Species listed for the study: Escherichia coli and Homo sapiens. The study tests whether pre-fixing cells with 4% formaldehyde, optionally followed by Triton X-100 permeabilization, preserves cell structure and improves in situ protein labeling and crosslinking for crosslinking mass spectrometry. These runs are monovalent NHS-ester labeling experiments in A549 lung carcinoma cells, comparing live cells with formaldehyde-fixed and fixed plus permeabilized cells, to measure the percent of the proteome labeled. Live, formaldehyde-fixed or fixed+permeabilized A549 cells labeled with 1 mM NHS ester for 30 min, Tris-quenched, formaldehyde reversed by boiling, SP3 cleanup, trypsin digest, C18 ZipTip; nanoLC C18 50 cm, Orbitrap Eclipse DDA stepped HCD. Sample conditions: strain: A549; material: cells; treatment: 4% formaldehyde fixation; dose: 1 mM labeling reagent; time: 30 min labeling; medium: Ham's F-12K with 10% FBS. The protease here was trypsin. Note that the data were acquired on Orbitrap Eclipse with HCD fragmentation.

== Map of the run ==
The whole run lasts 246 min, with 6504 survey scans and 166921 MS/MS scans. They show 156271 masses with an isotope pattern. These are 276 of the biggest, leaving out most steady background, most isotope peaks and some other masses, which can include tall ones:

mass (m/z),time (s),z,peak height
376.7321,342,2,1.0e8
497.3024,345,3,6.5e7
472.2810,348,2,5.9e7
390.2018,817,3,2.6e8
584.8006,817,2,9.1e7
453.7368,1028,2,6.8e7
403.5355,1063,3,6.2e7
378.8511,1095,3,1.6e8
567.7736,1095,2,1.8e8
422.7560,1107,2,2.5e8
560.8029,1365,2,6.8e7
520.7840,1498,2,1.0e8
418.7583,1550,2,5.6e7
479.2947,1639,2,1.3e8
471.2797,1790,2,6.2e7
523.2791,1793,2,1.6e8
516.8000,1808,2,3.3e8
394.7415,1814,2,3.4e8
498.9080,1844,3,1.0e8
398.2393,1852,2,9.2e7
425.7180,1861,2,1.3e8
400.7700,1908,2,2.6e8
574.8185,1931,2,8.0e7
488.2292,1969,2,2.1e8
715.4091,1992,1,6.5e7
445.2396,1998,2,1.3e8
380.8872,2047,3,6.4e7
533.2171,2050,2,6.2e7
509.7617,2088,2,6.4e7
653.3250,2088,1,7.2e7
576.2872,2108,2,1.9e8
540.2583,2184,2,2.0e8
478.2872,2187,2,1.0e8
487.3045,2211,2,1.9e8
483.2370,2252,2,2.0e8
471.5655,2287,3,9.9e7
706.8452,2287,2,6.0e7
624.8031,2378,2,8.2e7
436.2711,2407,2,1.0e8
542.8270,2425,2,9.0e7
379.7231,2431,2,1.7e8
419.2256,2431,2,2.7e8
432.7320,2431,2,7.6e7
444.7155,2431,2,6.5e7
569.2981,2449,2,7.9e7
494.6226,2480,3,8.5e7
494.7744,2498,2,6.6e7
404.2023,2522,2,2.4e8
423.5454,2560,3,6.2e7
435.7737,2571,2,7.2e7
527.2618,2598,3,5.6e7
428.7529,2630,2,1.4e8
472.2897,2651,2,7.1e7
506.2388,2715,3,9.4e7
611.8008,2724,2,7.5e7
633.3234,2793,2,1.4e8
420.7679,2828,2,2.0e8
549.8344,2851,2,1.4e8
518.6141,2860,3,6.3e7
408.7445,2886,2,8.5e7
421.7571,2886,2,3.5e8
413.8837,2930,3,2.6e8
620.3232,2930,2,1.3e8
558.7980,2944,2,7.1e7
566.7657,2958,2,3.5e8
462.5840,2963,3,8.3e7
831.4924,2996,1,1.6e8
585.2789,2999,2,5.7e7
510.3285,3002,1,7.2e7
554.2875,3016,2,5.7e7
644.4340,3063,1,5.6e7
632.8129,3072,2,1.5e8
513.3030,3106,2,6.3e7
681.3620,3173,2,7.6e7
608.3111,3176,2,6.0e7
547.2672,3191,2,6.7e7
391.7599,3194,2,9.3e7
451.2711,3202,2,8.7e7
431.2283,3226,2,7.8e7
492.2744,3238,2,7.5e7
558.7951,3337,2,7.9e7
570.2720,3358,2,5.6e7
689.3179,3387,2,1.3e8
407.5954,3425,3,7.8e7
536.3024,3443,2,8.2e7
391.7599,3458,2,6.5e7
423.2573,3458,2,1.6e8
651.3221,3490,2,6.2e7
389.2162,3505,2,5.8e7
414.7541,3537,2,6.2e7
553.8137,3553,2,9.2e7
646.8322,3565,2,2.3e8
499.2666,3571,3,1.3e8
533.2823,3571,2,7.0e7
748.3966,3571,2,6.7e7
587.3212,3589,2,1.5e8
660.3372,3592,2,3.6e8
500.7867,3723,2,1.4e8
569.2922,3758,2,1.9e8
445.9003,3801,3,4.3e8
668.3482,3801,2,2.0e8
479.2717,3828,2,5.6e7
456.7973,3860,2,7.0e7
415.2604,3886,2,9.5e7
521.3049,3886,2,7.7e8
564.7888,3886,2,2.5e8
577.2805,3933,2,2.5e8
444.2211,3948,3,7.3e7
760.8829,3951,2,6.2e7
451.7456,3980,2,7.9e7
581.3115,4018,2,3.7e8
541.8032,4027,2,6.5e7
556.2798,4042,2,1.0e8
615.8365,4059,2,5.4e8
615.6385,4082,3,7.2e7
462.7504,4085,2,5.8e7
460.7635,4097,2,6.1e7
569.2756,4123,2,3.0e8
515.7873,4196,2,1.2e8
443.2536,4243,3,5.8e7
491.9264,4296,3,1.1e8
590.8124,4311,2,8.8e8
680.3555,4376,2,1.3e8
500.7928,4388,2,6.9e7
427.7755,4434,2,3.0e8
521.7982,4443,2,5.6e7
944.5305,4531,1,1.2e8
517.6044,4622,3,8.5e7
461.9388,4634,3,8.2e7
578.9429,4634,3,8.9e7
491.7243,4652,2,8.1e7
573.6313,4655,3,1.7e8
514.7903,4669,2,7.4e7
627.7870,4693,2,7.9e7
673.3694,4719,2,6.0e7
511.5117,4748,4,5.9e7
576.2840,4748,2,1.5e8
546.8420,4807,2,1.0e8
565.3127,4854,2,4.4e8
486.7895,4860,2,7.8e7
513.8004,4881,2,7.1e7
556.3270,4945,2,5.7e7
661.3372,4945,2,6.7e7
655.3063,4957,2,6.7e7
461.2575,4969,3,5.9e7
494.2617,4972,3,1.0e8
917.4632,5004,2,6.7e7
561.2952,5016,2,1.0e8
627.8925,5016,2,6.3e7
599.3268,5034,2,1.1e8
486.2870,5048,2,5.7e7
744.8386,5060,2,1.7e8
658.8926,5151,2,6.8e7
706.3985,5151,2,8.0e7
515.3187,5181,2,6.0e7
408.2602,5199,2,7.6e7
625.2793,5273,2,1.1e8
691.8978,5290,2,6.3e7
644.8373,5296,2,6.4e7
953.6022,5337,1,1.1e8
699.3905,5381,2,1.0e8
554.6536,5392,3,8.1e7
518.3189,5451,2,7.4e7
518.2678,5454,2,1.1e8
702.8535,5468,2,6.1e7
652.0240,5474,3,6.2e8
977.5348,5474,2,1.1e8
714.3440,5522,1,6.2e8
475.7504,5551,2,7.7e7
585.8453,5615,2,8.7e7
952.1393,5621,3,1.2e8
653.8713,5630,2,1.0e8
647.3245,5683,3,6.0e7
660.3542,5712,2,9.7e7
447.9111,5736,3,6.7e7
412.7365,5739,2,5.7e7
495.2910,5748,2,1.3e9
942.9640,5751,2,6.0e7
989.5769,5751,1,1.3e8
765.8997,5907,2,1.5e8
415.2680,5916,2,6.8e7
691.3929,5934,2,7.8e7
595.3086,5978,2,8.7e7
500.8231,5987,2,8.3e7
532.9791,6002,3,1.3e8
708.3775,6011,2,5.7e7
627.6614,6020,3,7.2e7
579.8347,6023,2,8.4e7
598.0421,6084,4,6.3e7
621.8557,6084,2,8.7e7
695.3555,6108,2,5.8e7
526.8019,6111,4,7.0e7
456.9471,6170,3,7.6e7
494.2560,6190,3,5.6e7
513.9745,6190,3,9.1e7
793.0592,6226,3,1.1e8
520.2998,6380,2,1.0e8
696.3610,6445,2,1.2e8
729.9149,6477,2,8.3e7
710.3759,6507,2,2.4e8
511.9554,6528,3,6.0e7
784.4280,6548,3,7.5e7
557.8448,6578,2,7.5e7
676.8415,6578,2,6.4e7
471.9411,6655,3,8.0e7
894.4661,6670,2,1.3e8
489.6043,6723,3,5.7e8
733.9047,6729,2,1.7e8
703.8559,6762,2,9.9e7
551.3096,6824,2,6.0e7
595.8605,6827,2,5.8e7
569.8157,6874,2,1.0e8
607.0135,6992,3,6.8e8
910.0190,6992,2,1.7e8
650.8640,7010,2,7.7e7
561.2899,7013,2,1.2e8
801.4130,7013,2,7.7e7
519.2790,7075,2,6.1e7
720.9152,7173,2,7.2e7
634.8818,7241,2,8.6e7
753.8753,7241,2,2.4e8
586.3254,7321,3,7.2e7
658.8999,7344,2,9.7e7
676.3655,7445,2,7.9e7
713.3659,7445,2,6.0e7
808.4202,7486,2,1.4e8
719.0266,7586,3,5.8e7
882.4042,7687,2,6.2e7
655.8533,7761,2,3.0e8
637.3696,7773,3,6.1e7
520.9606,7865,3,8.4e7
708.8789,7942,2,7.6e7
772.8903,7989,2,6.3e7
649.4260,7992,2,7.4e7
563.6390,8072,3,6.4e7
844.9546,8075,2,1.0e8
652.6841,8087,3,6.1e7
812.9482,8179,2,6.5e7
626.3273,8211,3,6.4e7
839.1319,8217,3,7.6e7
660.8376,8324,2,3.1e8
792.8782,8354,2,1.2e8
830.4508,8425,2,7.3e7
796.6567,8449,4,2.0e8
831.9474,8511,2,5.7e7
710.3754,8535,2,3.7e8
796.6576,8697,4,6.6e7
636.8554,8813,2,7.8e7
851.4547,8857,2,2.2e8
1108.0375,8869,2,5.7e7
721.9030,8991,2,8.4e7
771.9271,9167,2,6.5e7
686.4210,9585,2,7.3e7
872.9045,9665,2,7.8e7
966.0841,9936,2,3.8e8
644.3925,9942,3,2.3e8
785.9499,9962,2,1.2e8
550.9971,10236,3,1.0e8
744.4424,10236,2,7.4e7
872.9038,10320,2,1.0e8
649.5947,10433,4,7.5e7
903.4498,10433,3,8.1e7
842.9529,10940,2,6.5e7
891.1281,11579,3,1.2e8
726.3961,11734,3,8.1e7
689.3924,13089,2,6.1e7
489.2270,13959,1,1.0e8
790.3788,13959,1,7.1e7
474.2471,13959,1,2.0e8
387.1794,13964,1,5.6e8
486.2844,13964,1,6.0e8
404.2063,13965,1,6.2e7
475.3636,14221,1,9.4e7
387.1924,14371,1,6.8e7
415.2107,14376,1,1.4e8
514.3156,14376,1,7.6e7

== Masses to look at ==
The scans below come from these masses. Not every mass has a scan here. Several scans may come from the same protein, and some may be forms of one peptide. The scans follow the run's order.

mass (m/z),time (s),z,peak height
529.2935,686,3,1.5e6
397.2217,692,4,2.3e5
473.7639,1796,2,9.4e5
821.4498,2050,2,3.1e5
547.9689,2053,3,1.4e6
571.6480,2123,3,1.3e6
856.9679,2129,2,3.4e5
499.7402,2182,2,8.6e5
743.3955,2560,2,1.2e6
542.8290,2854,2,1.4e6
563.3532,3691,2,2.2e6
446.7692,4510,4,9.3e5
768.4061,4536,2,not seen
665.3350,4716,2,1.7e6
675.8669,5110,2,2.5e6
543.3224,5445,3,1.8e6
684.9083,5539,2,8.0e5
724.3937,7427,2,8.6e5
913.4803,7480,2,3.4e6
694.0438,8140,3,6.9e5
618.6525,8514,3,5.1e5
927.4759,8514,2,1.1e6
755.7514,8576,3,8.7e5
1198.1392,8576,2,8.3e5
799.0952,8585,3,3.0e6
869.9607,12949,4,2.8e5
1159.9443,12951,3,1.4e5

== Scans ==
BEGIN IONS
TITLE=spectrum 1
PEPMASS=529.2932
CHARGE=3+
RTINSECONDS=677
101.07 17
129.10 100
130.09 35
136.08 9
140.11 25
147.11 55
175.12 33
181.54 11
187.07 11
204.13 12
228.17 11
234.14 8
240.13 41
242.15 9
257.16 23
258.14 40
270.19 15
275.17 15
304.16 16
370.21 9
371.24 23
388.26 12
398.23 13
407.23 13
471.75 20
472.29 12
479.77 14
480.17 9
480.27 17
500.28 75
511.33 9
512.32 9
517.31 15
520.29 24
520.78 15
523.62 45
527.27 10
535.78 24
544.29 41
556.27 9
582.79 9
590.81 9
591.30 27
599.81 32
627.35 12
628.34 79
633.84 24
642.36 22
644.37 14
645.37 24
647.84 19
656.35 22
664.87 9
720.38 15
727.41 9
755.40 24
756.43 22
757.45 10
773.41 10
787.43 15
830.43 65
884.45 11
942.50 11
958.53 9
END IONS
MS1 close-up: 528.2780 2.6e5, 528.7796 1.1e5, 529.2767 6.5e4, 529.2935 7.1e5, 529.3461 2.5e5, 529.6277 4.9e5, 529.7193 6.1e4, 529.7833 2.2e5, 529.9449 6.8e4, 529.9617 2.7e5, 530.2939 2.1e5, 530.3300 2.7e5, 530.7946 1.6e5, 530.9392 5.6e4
Rank 1: RLTEQKGEQQIQK
P(correct): 99%
Assignments: 101.07 = Imm-Q, 129.10 = y(1)-18, 130.09 = y(1)-17, 147.11 = y(1), 187.07 = GE internal, 242.15 = QI internal, 257.16 = y(2)-18, 258.14 = y(2)-17, 270.19 = b(2), 275.17 = y(2), 370.21 = b(6)-17(2+), 371.24 = b(3), 388.26 = y(3), 398.23 = b(7)-18(2+), 407.23 = b(7)(2+), 471.75 = b(8)(2+), 472.29 = a(4), 479.77 = y(8)(2+), 500.28 = b(4), 523.62 = prec-17(3+), 527.27 = b(9)-17(2+), 535.78 = b(9)(2+), 590.81 = b(10)-18(2+), 591.30 = b(10)-17(2+), 599.81 = b(10)(2+), 627.35 = y(5)-17, 628.34 = b(5), 644.37 = y(5), 647.84 = b(11)-17(2+), 656.35 = b(11)(2+), 720.38 = b(12)(2+), 755.40 = y(6)-18, 756.43 = b(6), 773.41 = y(6), 830.43 = y(7), 942.50 = b(8), 958.53 = y(8)

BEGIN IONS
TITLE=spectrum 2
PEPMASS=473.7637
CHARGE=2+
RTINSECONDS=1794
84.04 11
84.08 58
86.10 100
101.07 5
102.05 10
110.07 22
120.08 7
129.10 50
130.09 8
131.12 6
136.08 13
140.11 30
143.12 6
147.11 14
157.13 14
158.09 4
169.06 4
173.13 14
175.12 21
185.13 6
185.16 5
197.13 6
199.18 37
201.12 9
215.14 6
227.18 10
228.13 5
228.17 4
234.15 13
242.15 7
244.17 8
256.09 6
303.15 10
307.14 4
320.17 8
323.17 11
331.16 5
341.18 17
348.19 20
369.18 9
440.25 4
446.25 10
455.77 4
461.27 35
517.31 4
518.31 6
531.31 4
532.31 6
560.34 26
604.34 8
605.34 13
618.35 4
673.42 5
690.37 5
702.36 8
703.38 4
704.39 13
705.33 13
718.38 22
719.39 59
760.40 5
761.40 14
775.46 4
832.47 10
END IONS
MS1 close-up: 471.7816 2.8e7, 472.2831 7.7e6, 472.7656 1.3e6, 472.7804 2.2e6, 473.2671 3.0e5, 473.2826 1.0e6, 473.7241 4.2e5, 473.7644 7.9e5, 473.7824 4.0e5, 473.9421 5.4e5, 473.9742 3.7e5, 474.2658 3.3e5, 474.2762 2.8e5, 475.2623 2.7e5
Rank 1: EGSLVINSK
P(correct): 99%
Assignments: 84.04 = Imm-E-18, 84.08 = Imm-K-17, 86.10 = Imm-L/I, 102.05 = a(1), 129.10 = y(1)-18, 130.09 = y(1)-17, 147.11 = y(1), 169.06 = b(2)-18, 234.15 = y(2), 256.09 = b(3)-18, 331.16 = y(3)-17, 348.19 = y(3), 369.18 = b(4)-18, 461.27 = y(4), 560.34 = y(5), 673.42 = y(6)

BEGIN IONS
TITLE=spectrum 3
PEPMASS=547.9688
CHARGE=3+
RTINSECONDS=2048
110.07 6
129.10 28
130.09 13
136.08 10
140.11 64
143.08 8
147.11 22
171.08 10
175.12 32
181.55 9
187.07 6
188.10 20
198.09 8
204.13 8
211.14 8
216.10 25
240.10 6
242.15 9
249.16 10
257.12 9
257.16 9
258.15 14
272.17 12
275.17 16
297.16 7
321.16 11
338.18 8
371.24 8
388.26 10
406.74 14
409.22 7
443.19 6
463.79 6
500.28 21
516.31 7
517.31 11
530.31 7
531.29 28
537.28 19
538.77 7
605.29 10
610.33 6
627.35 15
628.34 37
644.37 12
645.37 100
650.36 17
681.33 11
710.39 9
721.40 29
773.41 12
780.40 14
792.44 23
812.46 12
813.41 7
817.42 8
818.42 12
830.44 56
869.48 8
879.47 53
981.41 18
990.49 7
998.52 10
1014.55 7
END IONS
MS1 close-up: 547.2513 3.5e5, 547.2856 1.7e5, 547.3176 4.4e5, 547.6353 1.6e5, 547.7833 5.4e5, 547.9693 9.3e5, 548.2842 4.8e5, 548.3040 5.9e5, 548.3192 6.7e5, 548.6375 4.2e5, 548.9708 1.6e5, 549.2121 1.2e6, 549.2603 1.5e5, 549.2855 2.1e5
Relative to scan 1, the neutral mass is about 56.03 Da heavier. The peaks in common include scan 1's b(4), b(5), y(1), y(2), y(3), y(5), y(6) and y(7). Shifted by that mass: that scan's b(6) to 812.46, b(8) to 998.52, y(8) to 1014.55.
Rank 1: RLTEQK[Propionyl]GEQQIQK
P(correct): 90%
Assignments: 129.10 = y(1)-18, 130.09 = y(1)-17, 147.11 = y(1), 257.16 = y(2)-18, 258.15 = y(2)-17, 275.17 = y(2), 371.24 = b(3), 388.26 = y(3), 406.74 = b(6)(2+), 443.19 = GEQQ internal, 500.28 = b(4), 516.31 = y(4), 610.33 = b(5)-18, 627.35 = y(5)-17, 628.34 = b(5), 644.37 = y(5), 773.41 = y(6), 812.46 = b(6), 813.41 = y(7)-17, 830.44 = y(7), 869.48 = b(7), 998.52 = b(8), 1014.55 = y(8)

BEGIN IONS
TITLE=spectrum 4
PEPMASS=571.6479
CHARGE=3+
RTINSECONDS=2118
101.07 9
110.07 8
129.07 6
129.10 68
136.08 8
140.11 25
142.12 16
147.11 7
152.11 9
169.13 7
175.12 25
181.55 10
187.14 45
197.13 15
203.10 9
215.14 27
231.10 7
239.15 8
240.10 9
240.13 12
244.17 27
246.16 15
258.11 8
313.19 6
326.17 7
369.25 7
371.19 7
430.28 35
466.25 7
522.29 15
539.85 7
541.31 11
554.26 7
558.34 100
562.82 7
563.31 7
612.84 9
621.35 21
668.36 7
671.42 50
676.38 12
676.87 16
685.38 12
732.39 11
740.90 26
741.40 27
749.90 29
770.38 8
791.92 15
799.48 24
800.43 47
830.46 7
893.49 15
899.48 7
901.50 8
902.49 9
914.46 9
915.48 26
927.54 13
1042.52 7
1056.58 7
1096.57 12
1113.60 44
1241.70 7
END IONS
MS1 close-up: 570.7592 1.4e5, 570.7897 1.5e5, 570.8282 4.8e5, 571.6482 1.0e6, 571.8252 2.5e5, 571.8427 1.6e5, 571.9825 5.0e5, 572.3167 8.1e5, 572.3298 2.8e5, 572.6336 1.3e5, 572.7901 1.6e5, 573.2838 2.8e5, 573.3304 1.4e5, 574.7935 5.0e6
Rank 1: LTEQKGEQQIQK[Propionyl]AR
P(correct): 90%
Assignments: 101.07 = Imm-Q, 175.12 = y(1), 187.14 = a(2), 197.13 = b(2)-18, 203.10 = TE-28 internal, 215.14 = b(2), 231.10 = TE internal, 240.10 = EQ-18 internal, 246.16 = y(2), 258.11 = EQ internal, 313.19 = QK[Propionyl] internal, 326.17 = b(3)-18, 430.28 = y(3), 541.31 = y(4)-17, 558.34 = y(4), 612.84 = y(10)-17(2+), 621.35 = y(10)(2+), 671.42 = y(5), 676.38 = y(11)-18(2+), 676.87 = y(11)-17(2+), 685.38 = y(11)(2+), 740.90 = y(12)-18(2+), 741.40 = y(12)-18(2+)+i, 749.90 = y(12)(2+), 791.92 = y(13)-17(2+), 799.48 = y(6), 800.43 = y(13)(2+), 914.46 = b(8), 927.54 = y(7), 1042.52 = b(9), 1056.58 = y(8), 1096.57 = y(9)-17, 1113.60 = y(9), 1241.70 = y(10)

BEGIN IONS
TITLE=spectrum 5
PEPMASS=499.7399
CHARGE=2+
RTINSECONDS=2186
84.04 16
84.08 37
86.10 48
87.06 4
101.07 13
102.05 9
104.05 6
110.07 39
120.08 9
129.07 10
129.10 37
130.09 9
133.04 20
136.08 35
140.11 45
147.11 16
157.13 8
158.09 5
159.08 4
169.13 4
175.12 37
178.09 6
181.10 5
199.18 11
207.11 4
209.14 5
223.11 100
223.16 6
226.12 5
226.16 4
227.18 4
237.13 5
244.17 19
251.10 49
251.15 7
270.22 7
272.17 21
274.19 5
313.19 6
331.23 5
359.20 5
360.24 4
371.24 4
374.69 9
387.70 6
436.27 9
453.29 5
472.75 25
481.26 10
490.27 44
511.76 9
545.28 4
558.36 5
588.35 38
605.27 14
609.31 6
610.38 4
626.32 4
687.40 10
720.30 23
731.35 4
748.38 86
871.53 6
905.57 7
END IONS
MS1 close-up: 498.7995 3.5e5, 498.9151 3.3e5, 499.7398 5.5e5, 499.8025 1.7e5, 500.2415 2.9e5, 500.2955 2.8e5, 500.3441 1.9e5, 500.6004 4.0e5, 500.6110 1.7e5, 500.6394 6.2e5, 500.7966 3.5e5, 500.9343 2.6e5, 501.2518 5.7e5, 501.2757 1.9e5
Rank 1: SYC[Carbamidomethyl]SNLVR
P(correct): 90%
Assignments: 86.10 = Imm-L/I, 87.06 = Imm-N, 133.04 = Imm-C(cam), 136.08 = Imm-Y, 158.09 = y(1)-17, 175.12 = y(1), 223.11 = a(2), 251.10 = b(2), 274.19 = y(2), 374.69 = y(6)(2+), 588.35 = y(5), 731.35 = y(6)-17, 748.38 = y(6)

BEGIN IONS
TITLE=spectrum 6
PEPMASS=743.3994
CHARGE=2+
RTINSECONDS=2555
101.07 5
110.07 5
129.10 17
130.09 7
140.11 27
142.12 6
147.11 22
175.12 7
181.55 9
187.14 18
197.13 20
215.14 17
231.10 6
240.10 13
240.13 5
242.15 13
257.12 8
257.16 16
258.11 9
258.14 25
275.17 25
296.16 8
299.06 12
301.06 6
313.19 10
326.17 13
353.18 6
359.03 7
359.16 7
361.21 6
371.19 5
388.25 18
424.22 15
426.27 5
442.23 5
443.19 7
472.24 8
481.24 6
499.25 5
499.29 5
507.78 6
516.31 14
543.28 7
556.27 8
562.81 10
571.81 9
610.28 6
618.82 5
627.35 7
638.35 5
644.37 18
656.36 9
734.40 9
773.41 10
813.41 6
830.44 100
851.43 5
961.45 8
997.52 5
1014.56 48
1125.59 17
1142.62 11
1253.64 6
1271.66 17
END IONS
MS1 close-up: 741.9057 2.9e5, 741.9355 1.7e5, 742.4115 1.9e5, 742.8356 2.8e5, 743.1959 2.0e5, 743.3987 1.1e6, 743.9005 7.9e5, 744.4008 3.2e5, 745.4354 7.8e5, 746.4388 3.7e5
Against scan 3, this peptide measures about 156.10 Da lighter. Recurring here: that scan's y(1), y(2), y(3), y(4), y(5), y(6), y(7) and y(8). Shifted by that mass: that scan's b(3) to 215.14 (b(2) here), b(5) to 472.24 (b(4) here), b(6) to 656.36 (b(5) here).
Rank 1: LTEQK[Propionyl]GEQQIQK
P(correct): 90%
Assignments: 101.07 = Imm-Q, 129.10 = y(1)-18, 130.09 = y(1)-17, 147.11 = y(1), 187.14 = a(2), 197.13 = b(2)-18, 215.14 = b(2), 231.10 = TE internal, 240.10 = EQ-18 internal, 242.15 = K[Propionyl]G internal, 257.12 = QQ internal, 257.16 = y(2)-18, 258.11 = EQ internal, 258.14 = y(2)-17, 275.17 = y(2), 313.19 = QK[Propionyl] internal, 326.17 = b(3)-18, 353.18 = K[Propionyl]GE-18 internal, 359.16 = TEQ internal, 371.19 = K[Propionyl]GE internal, 388.25 = y(3), 424.22 = EQK[Propionyl]-18 internal, 442.23 = EQK[Propionyl] internal, 443.19 = GEQQ internal, 472.24 = b(4), 499.25 = EQK[Propionyl]G internal, 499.29 = y(4)-17, 507.78 = y(8)(2+), 516.31 = y(4), 543.28 = TEQK[Propionyl] internal, 562.81 = y(9)-18(2+), 571.81 = y(9)(2+), 627.35 = y(5)-17, 638.35 = b(5)-18, 644.37 = y(5), 656.36 = b(5), 734.40 = prec-18(2+), 773.41 = y(6), 813.41 = y(7)-17, 830.44 = y(7), 1014.56 = y(8), 1125.59 = y(9)-17, 1142.62 = y(9), 1253.64 = y(10)-18, 1271.66 = y(10)

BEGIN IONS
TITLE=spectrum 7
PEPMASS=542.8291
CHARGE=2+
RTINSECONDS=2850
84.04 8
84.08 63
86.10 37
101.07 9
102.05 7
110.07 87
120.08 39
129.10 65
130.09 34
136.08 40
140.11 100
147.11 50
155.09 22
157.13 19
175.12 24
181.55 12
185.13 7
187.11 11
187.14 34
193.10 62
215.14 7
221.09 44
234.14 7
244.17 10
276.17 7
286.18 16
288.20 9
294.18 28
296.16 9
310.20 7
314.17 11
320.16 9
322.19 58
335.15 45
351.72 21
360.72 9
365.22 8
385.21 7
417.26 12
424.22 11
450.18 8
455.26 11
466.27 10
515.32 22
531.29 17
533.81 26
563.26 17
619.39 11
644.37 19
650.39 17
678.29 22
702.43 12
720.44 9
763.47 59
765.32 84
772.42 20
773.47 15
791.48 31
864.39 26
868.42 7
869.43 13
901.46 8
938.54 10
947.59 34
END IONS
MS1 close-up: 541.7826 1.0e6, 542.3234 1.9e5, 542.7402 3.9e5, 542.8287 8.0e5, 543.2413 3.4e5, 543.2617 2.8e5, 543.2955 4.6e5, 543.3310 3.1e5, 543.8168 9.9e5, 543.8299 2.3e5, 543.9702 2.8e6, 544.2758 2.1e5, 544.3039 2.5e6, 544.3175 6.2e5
Rank 1: HK[Propionyl]LK[Propionyl]TAFK
P(correct): 90%
Assignments: 84.08 = Imm-K-17, 86.10 = Imm-L/I, 110.07 = Imm-H, 120.08 = Imm-F, 129.10 = y(1)-18, 130.09 = y(1)-17, 147.11 = y(1), 276.17 = y(2)-18, 294.18 = y(2), 310.20 = b(4)(2+), 320.16 = TAF internal, 322.19 = b(2), 351.72 = b(5)-18(2+), 360.72 = b(5)(2+), 365.22 = y(3), 417.26 = b(3)-18, 466.27 = y(4), 619.39 = b(4), 650.39 = y(5), 702.43 = b(5)-18, 720.44 = b(5), 763.47 = y(6), 773.47 = b(6)-18, 791.48 = b(6), 938.54 = b(7), 947.59 = y(7)

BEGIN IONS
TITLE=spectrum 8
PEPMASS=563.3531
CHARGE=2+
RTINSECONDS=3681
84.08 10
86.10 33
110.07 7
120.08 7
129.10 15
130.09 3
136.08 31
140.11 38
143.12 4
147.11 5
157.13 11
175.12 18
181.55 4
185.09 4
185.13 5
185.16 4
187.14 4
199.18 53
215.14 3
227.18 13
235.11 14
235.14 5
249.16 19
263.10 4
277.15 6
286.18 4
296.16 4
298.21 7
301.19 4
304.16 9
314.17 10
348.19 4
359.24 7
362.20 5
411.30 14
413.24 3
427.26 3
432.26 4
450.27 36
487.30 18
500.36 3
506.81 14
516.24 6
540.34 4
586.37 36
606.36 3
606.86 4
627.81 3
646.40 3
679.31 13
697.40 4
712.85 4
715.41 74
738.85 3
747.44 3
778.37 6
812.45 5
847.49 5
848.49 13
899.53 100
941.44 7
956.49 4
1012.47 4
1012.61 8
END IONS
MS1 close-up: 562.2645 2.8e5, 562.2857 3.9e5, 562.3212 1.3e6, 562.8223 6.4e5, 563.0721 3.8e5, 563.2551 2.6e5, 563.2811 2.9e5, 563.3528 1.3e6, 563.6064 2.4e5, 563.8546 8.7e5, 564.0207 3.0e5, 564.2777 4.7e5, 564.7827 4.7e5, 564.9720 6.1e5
Rank 1: IIK[Propionyl]EVQK[Propionyl]R
P(correct): 90%
Assignments: 86.10 = Imm-L/I, 175.12 = y(1), 199.18 = a(2), 227.18 = b(2), 286.18 = K[Propionyl]E-28 internal, 296.16 = K[Propionyl]E-18 internal, 298.21 = IK[Propionyl] internal, 314.17 = K[Propionyl]E internal, 359.24 = y(2), 411.30 = b(3), 413.24 = K[Propionyl]EV internal, 427.26 = IK[Propionyl]E internal, 450.27 = y(6)(2+), 487.30 = y(3), 506.81 = y(7)(2+), 540.34 = b(4), 586.37 = y(4), 697.40 = y(5)-18, 715.41 = y(5), 899.53 = y(6), 1012.61 = y(7)

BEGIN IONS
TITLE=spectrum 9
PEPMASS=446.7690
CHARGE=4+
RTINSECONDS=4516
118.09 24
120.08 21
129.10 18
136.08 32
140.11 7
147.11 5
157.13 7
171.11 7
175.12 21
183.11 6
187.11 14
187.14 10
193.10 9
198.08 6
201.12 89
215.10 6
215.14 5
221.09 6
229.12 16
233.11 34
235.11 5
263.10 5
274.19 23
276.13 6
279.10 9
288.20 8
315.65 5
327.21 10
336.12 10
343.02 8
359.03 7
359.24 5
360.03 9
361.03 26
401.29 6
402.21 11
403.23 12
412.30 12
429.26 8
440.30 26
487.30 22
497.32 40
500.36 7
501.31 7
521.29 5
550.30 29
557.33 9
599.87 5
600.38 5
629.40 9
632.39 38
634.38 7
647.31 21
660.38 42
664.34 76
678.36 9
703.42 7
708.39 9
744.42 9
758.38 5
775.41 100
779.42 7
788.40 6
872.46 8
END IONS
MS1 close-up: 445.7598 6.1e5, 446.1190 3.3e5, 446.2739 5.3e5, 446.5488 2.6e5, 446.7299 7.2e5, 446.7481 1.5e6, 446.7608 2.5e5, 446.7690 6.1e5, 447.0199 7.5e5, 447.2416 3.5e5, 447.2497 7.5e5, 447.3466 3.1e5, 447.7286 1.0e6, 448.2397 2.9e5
Rank 1: LKDLYIRPNIAQK[Propionyl]R
P(correct): 30%
Assignments: 136.08 = Imm-Y, 175.12 = y(1), 359.24 = y(2), 487.30 = y(3), 557.33 = b(9)(2+)

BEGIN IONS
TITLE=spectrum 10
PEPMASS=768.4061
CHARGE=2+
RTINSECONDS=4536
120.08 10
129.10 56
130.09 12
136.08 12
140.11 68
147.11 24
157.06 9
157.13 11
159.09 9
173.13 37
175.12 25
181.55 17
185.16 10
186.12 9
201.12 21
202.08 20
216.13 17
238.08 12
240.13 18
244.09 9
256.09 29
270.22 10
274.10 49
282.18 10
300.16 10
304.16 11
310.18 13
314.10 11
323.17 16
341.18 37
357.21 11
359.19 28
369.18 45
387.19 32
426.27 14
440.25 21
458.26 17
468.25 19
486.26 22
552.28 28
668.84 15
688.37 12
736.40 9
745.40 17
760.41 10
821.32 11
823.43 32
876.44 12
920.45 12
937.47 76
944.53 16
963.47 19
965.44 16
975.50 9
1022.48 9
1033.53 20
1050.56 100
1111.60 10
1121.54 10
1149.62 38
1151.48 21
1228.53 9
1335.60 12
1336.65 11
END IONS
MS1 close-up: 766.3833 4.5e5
Against scan 2, this peptide measures about 589.28 Da heavier. Recurring here: scan 2's y(1). Moved by the same mass: that scan's y(2) to 823.43 (y(6) here), y(3) to 937.47 (y(7) here), y(4) to 1050.56 (y(8) here), y(5) to 1149.62 (y(9) here).
Rank 1: EGSLVINSK[Propionyl]NQYK
P(correct): 90%
Assignments: 129.10 = y(1)-18, 130.09 = y(1)-17, 136.08 = Imm-Y, 147.11 = y(1), 173.13 = SL-28 internal, 201.12 = SL internal, 202.08 = NS internal, 256.09 = b(3)-18, 274.10 = b(3), 310.18 = y(2), 357.21 = GSLV internal, 359.19 = a(4), 369.18 = b(4)-18, 387.19 = b(4), 458.26 = a(5), 468.25 = b(5)-18, 486.26 = b(5), 552.28 = y(4), 736.40 = y(5), 823.43 = y(6), 920.45 = y(7)-17, 937.47 = y(7), 1033.53 = y(8)-17, 1050.56 = y(8), 1149.62 = y(9)

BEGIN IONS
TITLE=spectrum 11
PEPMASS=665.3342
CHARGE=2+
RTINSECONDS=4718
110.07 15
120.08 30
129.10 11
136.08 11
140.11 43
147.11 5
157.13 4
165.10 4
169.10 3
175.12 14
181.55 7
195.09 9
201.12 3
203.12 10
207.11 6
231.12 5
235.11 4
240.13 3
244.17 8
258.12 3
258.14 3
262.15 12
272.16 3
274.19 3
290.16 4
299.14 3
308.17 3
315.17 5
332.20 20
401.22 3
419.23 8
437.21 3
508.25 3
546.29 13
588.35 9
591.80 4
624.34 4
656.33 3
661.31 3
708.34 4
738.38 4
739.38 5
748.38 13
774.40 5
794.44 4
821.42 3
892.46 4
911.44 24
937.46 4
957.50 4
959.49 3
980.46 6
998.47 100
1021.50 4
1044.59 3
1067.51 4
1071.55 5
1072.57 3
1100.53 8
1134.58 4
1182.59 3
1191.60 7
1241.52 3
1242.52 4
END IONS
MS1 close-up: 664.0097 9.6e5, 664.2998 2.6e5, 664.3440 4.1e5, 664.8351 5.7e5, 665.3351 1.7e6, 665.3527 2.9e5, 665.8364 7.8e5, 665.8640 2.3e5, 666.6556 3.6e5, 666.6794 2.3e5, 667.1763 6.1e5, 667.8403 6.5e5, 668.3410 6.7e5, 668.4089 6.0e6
Against scan 5, this peptide measures about 331.19 Da heavier. The peaks in common include scan 5's y(1), y(2), y(5) and y(6).
Rank 1: FK[Propionyl]SYC[Carbamidomethyl]SNLVR
P(correct): 90%
Assignments: 120.08 = Imm-F, 136.08 = Imm-Y, 175.12 = y(1), 244.17 = K[Propionyl]S-28 internal, 272.16 = K[Propionyl]S internal, 274.19 = y(2), 315.17 = b(2)-17, 332.20 = b(2), 401.22 = b(3)-18, 419.23 = b(3), 588.35 = y(5), 591.80 = y(9)(2+), 656.33 = prec-18(2+), 748.38 = y(6), 911.44 = y(7), 980.46 = y(8)-18, 998.47 = y(8), 1182.59 = y(9)

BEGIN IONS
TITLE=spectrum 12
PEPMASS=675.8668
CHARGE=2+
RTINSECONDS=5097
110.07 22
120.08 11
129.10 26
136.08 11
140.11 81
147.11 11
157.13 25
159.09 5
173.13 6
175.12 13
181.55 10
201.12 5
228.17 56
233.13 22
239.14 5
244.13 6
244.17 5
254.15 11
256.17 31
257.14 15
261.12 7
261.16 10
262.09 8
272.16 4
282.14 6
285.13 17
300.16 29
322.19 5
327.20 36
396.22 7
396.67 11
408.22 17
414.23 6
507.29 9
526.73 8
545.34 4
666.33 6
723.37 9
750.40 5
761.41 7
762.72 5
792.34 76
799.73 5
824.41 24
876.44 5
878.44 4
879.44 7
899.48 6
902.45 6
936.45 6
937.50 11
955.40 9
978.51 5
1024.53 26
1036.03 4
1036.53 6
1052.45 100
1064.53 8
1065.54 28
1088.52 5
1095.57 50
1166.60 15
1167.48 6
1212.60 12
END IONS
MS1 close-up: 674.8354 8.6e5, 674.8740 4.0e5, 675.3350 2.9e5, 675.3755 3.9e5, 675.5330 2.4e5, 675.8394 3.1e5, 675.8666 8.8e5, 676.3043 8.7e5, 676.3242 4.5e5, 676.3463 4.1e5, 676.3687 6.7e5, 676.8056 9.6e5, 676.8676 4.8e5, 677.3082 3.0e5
Rank 1: K[Propionyl]AASITSEVFNK
P(correct): 90%
Assignments: 120.08 = Imm-F, 129.10 = y(1)-18, 147.11 = y(1), 157.13 = a(1), 228.17 = a(2), 239.14 = b(2)-17, 244.13 = y(2)-17, 254.15 = ASI-18 internal, 256.17 = b(2), 261.16 = y(2), 272.16 = ASI internal, 327.20 = b(3), 396.22 = b(4)-18, 408.22 = y(3), 414.23 = b(4), 507.29 = y(4), 723.37 = y(6), 824.41 = y(7), 937.50 = y(8), 1024.53 = y(9), 1095.57 = y(10), 1166.60 = y(11)

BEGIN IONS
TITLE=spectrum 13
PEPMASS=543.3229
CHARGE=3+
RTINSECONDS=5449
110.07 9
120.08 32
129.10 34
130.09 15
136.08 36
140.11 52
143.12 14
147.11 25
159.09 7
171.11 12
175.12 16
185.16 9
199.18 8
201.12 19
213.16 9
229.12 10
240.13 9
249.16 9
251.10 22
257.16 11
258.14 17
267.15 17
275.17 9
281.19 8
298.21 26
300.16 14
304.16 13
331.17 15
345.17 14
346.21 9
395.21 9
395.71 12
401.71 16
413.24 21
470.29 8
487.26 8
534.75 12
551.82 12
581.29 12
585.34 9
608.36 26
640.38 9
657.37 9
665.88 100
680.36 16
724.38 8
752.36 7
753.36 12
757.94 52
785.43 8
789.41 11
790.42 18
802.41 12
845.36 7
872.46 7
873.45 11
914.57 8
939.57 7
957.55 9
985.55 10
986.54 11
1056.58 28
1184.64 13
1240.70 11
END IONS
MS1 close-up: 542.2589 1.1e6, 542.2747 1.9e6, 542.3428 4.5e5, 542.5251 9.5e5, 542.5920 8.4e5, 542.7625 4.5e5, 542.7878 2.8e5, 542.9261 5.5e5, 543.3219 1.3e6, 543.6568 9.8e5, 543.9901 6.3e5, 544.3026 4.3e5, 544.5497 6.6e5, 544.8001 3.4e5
Rank 1: LK[Propionyl]DLYIRPNIAQK
P(correct): 90%
Assignments: 129.10 = y(1)-18, 130.09 = y(1)-17, 136.08 = Imm-Y, 147.11 = y(1), 257.16 = y(2)-18, 258.14 = y(2)-17, 275.17 = y(2), 281.19 = b(2)-17, 298.21 = b(2), 346.21 = y(3), 413.24 = b(3), 470.29 = y(8)(2+), 551.82 = y(9)(2+), 585.34 = b(9)(2+), 608.36 = y(10)(2+), 657.37 = y(11)-17(2+), 665.88 = y(11)(2+), 757.94 = y(12)(2+), 939.57 = y(8)

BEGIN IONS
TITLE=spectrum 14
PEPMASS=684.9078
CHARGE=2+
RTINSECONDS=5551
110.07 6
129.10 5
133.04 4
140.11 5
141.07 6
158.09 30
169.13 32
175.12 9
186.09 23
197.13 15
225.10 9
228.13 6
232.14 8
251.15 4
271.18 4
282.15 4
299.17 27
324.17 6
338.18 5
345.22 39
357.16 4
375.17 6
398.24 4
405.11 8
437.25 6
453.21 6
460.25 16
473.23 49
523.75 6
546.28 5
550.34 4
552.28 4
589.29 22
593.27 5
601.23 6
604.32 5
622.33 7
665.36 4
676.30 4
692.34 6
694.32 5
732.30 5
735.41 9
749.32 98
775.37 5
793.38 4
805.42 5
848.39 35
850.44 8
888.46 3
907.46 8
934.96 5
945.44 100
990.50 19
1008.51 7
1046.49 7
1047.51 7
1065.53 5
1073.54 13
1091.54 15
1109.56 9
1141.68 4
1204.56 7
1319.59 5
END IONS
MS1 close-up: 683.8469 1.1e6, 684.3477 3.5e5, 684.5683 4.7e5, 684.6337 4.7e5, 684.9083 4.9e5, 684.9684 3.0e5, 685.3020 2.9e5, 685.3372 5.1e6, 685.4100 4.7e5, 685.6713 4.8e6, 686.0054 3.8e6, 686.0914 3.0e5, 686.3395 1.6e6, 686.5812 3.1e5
Rank 1: none found

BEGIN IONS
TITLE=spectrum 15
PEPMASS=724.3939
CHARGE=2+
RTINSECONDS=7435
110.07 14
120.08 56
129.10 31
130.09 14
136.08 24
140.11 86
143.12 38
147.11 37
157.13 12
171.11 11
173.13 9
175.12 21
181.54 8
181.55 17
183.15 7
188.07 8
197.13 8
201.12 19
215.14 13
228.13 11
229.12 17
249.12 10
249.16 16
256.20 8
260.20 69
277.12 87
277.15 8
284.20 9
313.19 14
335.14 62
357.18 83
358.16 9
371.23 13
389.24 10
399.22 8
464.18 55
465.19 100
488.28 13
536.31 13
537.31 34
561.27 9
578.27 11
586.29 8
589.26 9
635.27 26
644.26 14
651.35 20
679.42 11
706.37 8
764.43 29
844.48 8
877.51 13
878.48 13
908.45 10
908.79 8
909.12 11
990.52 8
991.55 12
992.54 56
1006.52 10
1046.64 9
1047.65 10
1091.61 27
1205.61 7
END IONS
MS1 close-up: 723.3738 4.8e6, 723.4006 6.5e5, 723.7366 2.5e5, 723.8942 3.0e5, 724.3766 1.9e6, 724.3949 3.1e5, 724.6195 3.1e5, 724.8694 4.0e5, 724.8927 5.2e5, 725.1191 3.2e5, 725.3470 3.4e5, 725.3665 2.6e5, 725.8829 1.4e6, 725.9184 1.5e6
Rank 1: GDK[Propionyl]VDILYNNIK
P(correct): 90%
Assignments: 129.10 = y(1)-18, 130.09 = y(1)-17, 136.08 = Imm-Y, 147.11 = y(1), 260.20 = y(2), 357.18 = b(3), 399.22 = b(7)(2+), 488.28 = y(4), 651.35 = y(5), 764.43 = y(6), 877.51 = y(7), 992.54 = y(8), 1091.61 = y(9)

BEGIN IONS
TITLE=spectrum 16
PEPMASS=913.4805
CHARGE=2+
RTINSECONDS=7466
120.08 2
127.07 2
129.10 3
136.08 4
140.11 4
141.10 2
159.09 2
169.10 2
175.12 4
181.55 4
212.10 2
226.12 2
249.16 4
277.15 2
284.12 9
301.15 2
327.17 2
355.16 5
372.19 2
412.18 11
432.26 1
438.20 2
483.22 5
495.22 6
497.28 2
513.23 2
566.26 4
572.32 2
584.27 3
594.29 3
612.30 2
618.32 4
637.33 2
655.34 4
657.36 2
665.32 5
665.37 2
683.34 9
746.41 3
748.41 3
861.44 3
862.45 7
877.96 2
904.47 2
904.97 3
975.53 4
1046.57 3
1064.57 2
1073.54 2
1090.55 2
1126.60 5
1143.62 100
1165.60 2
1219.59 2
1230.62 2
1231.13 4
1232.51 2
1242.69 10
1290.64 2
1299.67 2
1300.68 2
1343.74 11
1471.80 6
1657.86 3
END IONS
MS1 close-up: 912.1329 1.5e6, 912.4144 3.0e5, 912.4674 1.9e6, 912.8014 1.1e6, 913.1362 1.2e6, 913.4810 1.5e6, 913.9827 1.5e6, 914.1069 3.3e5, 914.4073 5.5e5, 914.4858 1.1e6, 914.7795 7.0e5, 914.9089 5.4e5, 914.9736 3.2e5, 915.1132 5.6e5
Rank 1: APGEQTVPALNLQNAFR
P(correct): 99%
Assignments: 120.08 = Imm-F, 141.10 = a(2), 169.10 = b(2), 175.12 = y(1), 226.12 = b(3), 284.12 = PGE internal, 327.17 = a(4), 355.16 = b(4), 412.18 = PGEQ internal, 483.22 = b(5), 513.23 = PGEQT internal, 566.26 = b(6)-18, 572.32 = y(10)(2+), 584.27 = b(6), 612.30 = PGEQTV internal, 655.34 = a(7), 665.32 = b(7)-18, 683.34 = b(7), 748.41 = y(6), 862.45 = y(7), 877.96 = y(16)(2+), 904.47 = prec-18(2+), 904.97 = prec-17(2+), 975.53 = y(8), 1046.57 = y(9), 1126.60 = y(10)-17, 1143.62 = y(10), 1242.69 = y(11), 1343.74 = y(12), 1471.80 = y(13), 1657.86 = y(15)

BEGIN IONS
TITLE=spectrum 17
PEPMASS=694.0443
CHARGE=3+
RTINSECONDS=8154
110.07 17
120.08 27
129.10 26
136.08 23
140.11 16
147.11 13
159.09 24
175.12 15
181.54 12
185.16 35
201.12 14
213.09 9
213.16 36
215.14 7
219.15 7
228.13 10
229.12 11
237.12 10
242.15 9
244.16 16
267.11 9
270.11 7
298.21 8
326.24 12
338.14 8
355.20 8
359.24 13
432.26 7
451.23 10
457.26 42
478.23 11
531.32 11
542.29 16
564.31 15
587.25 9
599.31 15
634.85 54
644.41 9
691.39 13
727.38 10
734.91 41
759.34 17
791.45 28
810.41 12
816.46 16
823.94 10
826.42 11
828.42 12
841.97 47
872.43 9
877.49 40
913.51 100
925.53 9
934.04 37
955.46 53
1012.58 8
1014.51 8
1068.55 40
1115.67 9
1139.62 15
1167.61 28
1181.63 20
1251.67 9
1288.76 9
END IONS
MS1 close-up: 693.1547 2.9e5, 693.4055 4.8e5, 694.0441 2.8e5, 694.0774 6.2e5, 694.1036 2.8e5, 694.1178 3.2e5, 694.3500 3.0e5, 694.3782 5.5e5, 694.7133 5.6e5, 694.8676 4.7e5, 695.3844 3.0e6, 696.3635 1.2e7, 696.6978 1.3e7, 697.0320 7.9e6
Rank 1: WRPIASDEIVPGDIVSIGR
P(correct): 99%
Assignments: 159.09 = Imm-W, 175.12 = y(1), 270.11 = PGD internal, 432.26 = y(4), 457.26 = y(9)(2+), 478.23 = b(8)(2+), 531.32 = y(5), 644.41 = y(6), 816.46 = y(8), 826.42 = b(7), 913.51 = y(9), 955.46 = b(8), 1012.58 = y(10), 1068.55 = b(9), 1139.62 = a(10), 1167.61 = b(10)

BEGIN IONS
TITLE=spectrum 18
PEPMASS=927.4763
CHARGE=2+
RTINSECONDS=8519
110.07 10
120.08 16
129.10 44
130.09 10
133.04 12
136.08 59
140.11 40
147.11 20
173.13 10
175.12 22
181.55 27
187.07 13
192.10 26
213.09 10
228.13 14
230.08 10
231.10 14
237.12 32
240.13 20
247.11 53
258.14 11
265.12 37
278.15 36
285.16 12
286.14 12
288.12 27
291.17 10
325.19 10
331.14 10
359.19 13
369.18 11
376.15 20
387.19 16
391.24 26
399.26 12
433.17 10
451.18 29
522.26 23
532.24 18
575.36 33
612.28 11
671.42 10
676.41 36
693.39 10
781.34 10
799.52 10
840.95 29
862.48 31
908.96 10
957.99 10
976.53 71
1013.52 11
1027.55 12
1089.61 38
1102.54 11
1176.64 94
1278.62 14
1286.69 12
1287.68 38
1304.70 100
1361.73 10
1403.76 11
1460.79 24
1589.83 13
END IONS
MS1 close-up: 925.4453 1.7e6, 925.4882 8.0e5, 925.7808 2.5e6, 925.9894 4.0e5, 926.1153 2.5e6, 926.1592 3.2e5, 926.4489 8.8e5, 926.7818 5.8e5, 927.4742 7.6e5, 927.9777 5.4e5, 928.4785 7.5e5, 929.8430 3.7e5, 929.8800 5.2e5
Rank 1: YTEGVQSLNWTK[Propionyl]IMK
P(correct): 90%
Assignments: 129.10 = y(1)-18, 130.09 = y(1)-17, 136.08 = Imm-Y, 147.11 = y(1), 187.07 = EG internal, 213.09 = TE-18 internal, 228.13 = VQ internal, 231.10 = TE internal, 237.12 = a(2), 247.11 = b(2)-18, 265.12 = b(2), 278.15 = y(2), 285.16 = GVQ internal, 286.14 = EGV internal, 288.12 = TEG internal, 376.15 = b(3)-18, 387.19 = TEGV internal, 391.24 = y(3), 399.26 = TK[Propionyl]I internal, 433.17 = b(4)-18, 451.18 = b(4), 532.24 = b(5)-18, 575.36 = y(4), 676.41 = y(5), 862.48 = y(6), 976.53 = y(7), 1089.61 = y(8), 1176.64 = y(9), 1286.69 = y(10)-18, 1287.68 = y(10)-17, 1304.70 = y(10), 1403.76 = y(11), 1460.79 = y(12), 1589.83 = y(13)

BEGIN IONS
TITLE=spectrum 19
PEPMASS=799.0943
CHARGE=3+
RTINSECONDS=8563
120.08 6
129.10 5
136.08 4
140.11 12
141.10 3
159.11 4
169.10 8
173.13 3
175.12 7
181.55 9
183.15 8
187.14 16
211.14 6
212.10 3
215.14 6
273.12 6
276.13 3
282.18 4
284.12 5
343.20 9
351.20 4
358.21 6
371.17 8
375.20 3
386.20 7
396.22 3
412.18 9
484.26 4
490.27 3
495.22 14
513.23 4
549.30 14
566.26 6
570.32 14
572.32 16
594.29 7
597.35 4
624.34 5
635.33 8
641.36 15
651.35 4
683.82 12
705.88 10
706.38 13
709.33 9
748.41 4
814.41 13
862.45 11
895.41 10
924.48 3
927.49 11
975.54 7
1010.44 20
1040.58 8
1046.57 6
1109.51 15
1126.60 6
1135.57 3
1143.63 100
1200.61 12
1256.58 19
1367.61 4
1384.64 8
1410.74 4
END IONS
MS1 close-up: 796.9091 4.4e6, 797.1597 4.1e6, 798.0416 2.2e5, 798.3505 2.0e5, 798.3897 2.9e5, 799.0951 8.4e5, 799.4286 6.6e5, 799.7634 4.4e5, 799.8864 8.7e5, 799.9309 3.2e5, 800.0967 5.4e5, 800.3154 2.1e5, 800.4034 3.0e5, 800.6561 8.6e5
Compared with scan 16, the neutral mass is about 569.31 Da heavier. Recurring here: that scan's y(1), y(6), y(7), y(8), y(9), y(10) and y(10)(2+). Moved by the same mass: that scan's b(4) to 924.48 (b(9) here).
Rank 1: ASNIK[Propionyl]APGEQTVPALNLQNAFR
P(correct): 90%
Assignments: 120.08 = Imm-F, 175.12 = y(1), 273.12 = b(3), 282.18 = PAL internal, 284.12 = PGE internal, 358.21 = a(4), 386.20 = b(4), 396.22 = PALN internal, 412.18 = PGEQ internal, 513.23 = PGEQT internal, 570.32 = b(5), 572.32 = y(10)(2+), 624.34 = b(6)-17, 635.33 = y(5), 641.36 = b(6), 748.41 = y(6), 862.45 = y(7), 924.48 = b(9), 975.54 = y(8), 1046.57 = y(9), 1126.60 = y(10)-17, 1135.57 = b(11)-18, 1143.63 = y(10)

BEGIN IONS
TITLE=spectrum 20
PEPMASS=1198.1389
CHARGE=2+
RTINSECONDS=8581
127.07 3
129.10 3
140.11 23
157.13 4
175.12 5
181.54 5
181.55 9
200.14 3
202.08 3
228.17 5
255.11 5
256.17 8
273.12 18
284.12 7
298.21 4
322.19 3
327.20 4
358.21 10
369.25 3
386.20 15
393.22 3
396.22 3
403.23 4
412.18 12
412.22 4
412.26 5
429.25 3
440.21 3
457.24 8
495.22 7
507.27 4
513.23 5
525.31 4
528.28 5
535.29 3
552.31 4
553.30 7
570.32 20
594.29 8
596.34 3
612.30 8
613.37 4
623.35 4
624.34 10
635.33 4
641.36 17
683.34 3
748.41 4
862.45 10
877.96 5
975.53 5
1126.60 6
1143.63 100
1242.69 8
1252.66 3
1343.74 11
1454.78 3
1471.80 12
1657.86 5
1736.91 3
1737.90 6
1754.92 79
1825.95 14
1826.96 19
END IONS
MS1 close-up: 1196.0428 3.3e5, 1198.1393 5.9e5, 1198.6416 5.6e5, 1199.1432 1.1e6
Same neutral mass as scan 19, in a different charge state and at about the same time. Shared peaks include scan 19's b(5), b(6), y(1), y(5), y(6), y(7), y(8) and y(10).
Rank 1: ASNIK[Propionyl]APGEQTVPALNLQNAFR
P(correct): 90%
Assignments: 175.12 = y(1), 202.08 = SN internal, 228.17 = K[Propionyl]A-28 internal, 255.11 = b(3)-18, 256.17 = K[Propionyl]A internal, 273.12 = b(3), 284.12 = PGE internal, 298.21 = IK[Propionyl] internal, 322.19 = y(2), 358.21 = a(4), 369.25 = IK[Propionyl]A internal, 386.20 = b(4), 393.22 = y(3), 396.22 = PALN internal, 412.18 = PGEQ internal, 412.26 = NIK[Propionyl] internal, 507.27 = y(4), 513.23 = PGEQT internal, 552.31 = b(5)-18, 553.30 = b(5)-17, 570.32 = b(5), 612.30 = PGEQTV internal, 613.37 = a(6), 623.35 = b(6)-18, 624.34 = b(6)-17, 635.33 = y(5), 641.36 = b(6), 748.41 = y(6), 862.45 = y(7), 877.96 = y(16)(2+), 975.53 = y(8), 1126.60 = y(10)-17, 1143.63 = y(10), 1242.69 = y(11), 1252.66 = b(12), 1343.74 = y(12), 1454.78 = y(13)-17, 1471.80 = y(13), 1657.86 = y(15), 1736.91 = y(16)-18, 1737.90 = y(16)-17, 1754.92 = y(16), 1825.95 = y(17), 1826.96 = y(17)+i

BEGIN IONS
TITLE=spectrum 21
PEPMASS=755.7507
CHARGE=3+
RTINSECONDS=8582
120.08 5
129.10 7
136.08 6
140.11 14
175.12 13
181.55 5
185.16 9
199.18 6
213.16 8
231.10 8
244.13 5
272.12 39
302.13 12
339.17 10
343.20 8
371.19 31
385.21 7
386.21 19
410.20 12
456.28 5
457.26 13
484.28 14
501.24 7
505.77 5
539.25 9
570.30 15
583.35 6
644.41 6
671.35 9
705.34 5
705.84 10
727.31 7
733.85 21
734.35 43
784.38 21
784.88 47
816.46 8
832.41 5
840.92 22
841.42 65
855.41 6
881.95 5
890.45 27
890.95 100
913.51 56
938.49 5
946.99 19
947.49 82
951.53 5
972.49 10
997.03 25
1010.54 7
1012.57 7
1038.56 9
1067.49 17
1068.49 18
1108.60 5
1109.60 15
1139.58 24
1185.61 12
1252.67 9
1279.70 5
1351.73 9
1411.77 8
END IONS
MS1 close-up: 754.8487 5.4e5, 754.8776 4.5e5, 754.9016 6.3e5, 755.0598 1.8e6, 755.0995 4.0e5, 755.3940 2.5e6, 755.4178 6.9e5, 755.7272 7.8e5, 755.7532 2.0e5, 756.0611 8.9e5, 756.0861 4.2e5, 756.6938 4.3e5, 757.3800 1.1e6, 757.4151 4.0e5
Rank 1: K[Propionyl]WRPIASDEIVPGDIVSIGR selected as M+1
P(correct): 40%
Assignments: 175.12 = y(1), 457.26 = y(9)(2+), 505.77 = b(8)(2+), 570.30 = b(9)(2+), 644.41 = y(6), 816.46 = y(8), 913.51 = y(9), 1010.54 = b(8), 1012.57 = y(10), 1139.58 = b(9), 1252.67 = b(10), 1351.73 = b(11)

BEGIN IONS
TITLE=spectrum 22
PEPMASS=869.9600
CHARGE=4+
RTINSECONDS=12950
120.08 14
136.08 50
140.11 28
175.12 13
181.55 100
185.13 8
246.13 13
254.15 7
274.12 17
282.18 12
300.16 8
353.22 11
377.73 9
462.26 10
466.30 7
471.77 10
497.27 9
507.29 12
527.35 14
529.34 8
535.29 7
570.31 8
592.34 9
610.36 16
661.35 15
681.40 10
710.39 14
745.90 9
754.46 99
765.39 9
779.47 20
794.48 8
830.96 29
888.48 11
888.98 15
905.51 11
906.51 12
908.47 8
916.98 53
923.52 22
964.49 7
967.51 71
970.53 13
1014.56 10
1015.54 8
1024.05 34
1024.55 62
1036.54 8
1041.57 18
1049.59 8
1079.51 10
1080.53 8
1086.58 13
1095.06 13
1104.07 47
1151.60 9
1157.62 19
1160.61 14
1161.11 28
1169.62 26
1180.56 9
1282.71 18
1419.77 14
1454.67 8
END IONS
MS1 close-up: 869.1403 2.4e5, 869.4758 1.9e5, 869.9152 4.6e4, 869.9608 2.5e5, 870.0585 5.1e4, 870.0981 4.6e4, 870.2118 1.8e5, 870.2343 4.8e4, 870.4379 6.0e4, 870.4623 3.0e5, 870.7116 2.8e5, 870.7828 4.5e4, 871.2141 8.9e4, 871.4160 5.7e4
Rank 1: GSPK[Propionyl]ALALEYALC[Carbamidomethyl]LTGDGLAHLQATDPQQLLR
P(correct): 80%
Assignments: 136.08 = Imm-Y, 175.12 = y(1), 185.13 = AL internal, 246.13 = LC[Carbamidomethyl]-28 internal, 274.12 = LC[Carbamidomethyl] internal, 282.18 = PK[Propionyl] internal, 353.22 = PK[Propionyl]A internal, 377.73 = y(6)(2+), 462.26 = b(9)(2+), 466.30 = PK[Propionyl]AL internal, 497.27 = b(5), 529.34 = y(4), 570.31 = b(11)-18(2+), 592.34 = b(6)-18, 610.36 = b(6), 681.40 = b(7), 710.39 = y(12)(2+), 745.90 = y(13)(2+), 754.46 = y(6), 794.48 = b(8), 830.96 = y(15)(2+), 888.48 = y(16)(2+), 888.98 = y(16)(2+)+i, 905.51 = b(9)-18, 906.51 = b(9)-18+i, 916.98 = y(17)(2+), 923.52 = b(9), 967.51 = y(18)(2+), 970.53 = y(8), 1015.54 = y(19)-17(2+), 1024.05 = y(19)(2+), 1024.55 = y(9)-17, 1041.57 = y(9), 1086.58 = b(10), 1095.06 = y(20)-18(2+), 1104.07 = y(20)(2+), 1157.62 = b(11), 1160.61 = y(21)(2+), 1161.11 = y(21)(2+)+i, 1169.62 = y(10), 1282.71 = y(11), 1419.77 = y(12)

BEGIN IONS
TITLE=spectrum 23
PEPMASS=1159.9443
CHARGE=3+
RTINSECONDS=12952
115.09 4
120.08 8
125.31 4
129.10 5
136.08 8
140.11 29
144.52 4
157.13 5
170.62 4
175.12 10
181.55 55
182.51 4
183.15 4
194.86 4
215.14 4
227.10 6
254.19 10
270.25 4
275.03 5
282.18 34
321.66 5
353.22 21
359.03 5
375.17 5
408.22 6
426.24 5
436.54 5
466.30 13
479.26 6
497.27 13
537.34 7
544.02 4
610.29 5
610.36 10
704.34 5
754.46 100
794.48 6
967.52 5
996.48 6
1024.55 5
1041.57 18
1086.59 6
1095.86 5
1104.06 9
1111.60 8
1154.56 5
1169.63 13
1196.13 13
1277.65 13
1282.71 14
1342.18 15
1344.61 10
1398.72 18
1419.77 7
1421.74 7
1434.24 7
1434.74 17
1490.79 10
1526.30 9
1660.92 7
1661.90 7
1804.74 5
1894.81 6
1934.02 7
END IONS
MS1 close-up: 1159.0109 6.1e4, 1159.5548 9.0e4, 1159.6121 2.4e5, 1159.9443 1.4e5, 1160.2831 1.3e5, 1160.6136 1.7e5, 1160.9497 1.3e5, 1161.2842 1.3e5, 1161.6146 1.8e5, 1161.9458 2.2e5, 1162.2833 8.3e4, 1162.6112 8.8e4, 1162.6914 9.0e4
Rank 1: GSPK[Propionyl]ALALEYALC[Carbamidomethyl]LTGDGLAHLQATDPQQLLR selected as M+1
P(correct): 90%
Assignments: 136.08 = Imm-Y, 175.12 = y(1), 215.14 = LT internal, 254.19 = PK[Propionyl]-28 internal, 282.18 = PK[Propionyl] internal, 353.22 = PK[Propionyl]A internal, 375.17 = C[Carbamidomethyl]LT internal, 408.22 = b(4)-18, 426.24 = b(4), 466.30 = PK[Propionyl]AL internal, 479.26 = b(5)-18, 497.27 = b(5), 537.34 = PK[Propionyl]ALA internal, 610.36 = b(6), 754.46 = y(6), 794.48 = b(8), 967.52 = y(18)(2+), 1024.55 = y(9)-17, 1041.57 = y(9), 1086.59 = b(10), 1104.06 = y(20)(2+), 1111.60 = y(30)(3+), 1169.63 = y(10), 1196.13 = y(22)(2+), 1277.65 = y(23)(2+), 1282.71 = y(11), 1342.18 = y(24)(2+), 1398.72 = y(25)(2+), 1419.77 = y(12), 1434.24 = y(26)(2+), 1434.74 = y(26)(2+)+i, 1490.79 = y(13), 1526.30 = y(28)(2+), 1660.92 = y(15), 1934.02 = y(18)

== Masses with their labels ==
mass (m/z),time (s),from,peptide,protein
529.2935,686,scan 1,RLTEQKGEQQIQK,SUPT16H
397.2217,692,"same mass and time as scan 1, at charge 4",RLTEQKGEQQIQK,SUPT16H
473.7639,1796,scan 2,EGSLVINSK,SUPT16H
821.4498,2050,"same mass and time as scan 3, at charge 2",RLTEQK[Propionyl]GEQQIQK,SUPT16H
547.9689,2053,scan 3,RLTEQK[Propionyl]GEQQIQK,SUPT16H
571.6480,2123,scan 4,LTEQKGEQQIQK[Propionyl]AR,SUPT16H
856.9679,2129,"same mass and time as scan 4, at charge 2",LTEQKGEQQIQK[Propionyl]AR,SUPT16H
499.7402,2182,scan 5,SYC[Carbamidomethyl]SNLVR,SUPT16H
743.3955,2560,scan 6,LTEQK[Propionyl]GEQQIQK,SUPT16H
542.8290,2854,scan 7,HK[Propionyl]LK[Propionyl]TAFK,SUPT16H
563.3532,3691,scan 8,IIK[Propionyl]EVQK[Propionyl]R,SUPT16H
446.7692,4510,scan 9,LKDLYIRPNIAQK[Propionyl]R (only a guess),"SUPT16H, if the peptide is right"
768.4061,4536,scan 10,EGSLVINSK[Propionyl]NQYK,SUPT16H
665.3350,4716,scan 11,FK[Propionyl]SYC[Carbamidomethyl]SNLVR,SUPT16H
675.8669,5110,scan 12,K[Propionyl]AASITSEVFNK,SUPT16H
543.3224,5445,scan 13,LK[Propionyl]DLYIRPNIAQK,SUPT16H
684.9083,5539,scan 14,unlabelled,-
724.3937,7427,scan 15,GDK[Propionyl]VDILYNNIK,SUPT16H
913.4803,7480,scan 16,APGEQTVPALNLQNAFR,SUPT16H
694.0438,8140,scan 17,WRPIASDEIVPGDIVSIGR,ATP13A1
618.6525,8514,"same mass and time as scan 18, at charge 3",YTEGVQSLNWTK[Propionyl]IMK,SUPT16H
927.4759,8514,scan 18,YTEGVQSLNWTK[Propionyl]IMK,SUPT16H
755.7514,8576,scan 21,K[Propionyl]WRPIASDEIVPGDIVSIGR selected as M+1 (only a guess),"ATP13A1, if the peptide is right"
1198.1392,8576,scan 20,ASNIK[Propionyl]APGEQTVPALNLQNAFR,SUPT16H
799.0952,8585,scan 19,ASNIK[Propionyl]APGEQTVPALNLQNAFR,SUPT16H
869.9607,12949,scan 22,GSPK[Propionyl]ALALEYALC[Carbamidomethyl]LTGDGLAHLQATDPQQLLR (uncertain),"ATP13A1, if the peptide is right"
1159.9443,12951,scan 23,GSPK[Propionyl]ALALEYALC[Carbamidomethyl]LTGDGLAHLQATDPQQLLR selected as M+1,ATP13A1

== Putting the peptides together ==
- Scans 1, 2, 3, 4, 5, 6, 7, 8, 10, 11, 12, 13, 15, 16, 18, 19 and 20: 15 peptides of FACT complex subunit SPT16 (SUPT16H, Q9Y5B9). These scans cover residues 185-196, 279-288, 358-370, 492-506, 602-631, 662-674, 694-705, 774-781 and 893-907 of its 1047 residues. Scan 9 may belong here too.
- Scans 17 and 23: 2 peptides of Endoplasmic reticulum transmembrane helix translocase (ATP13A1, Q9HD20). These scans cover residues 309-327 and 798-829 of its 1204 residues. Scans 21 and 22 may belong here too.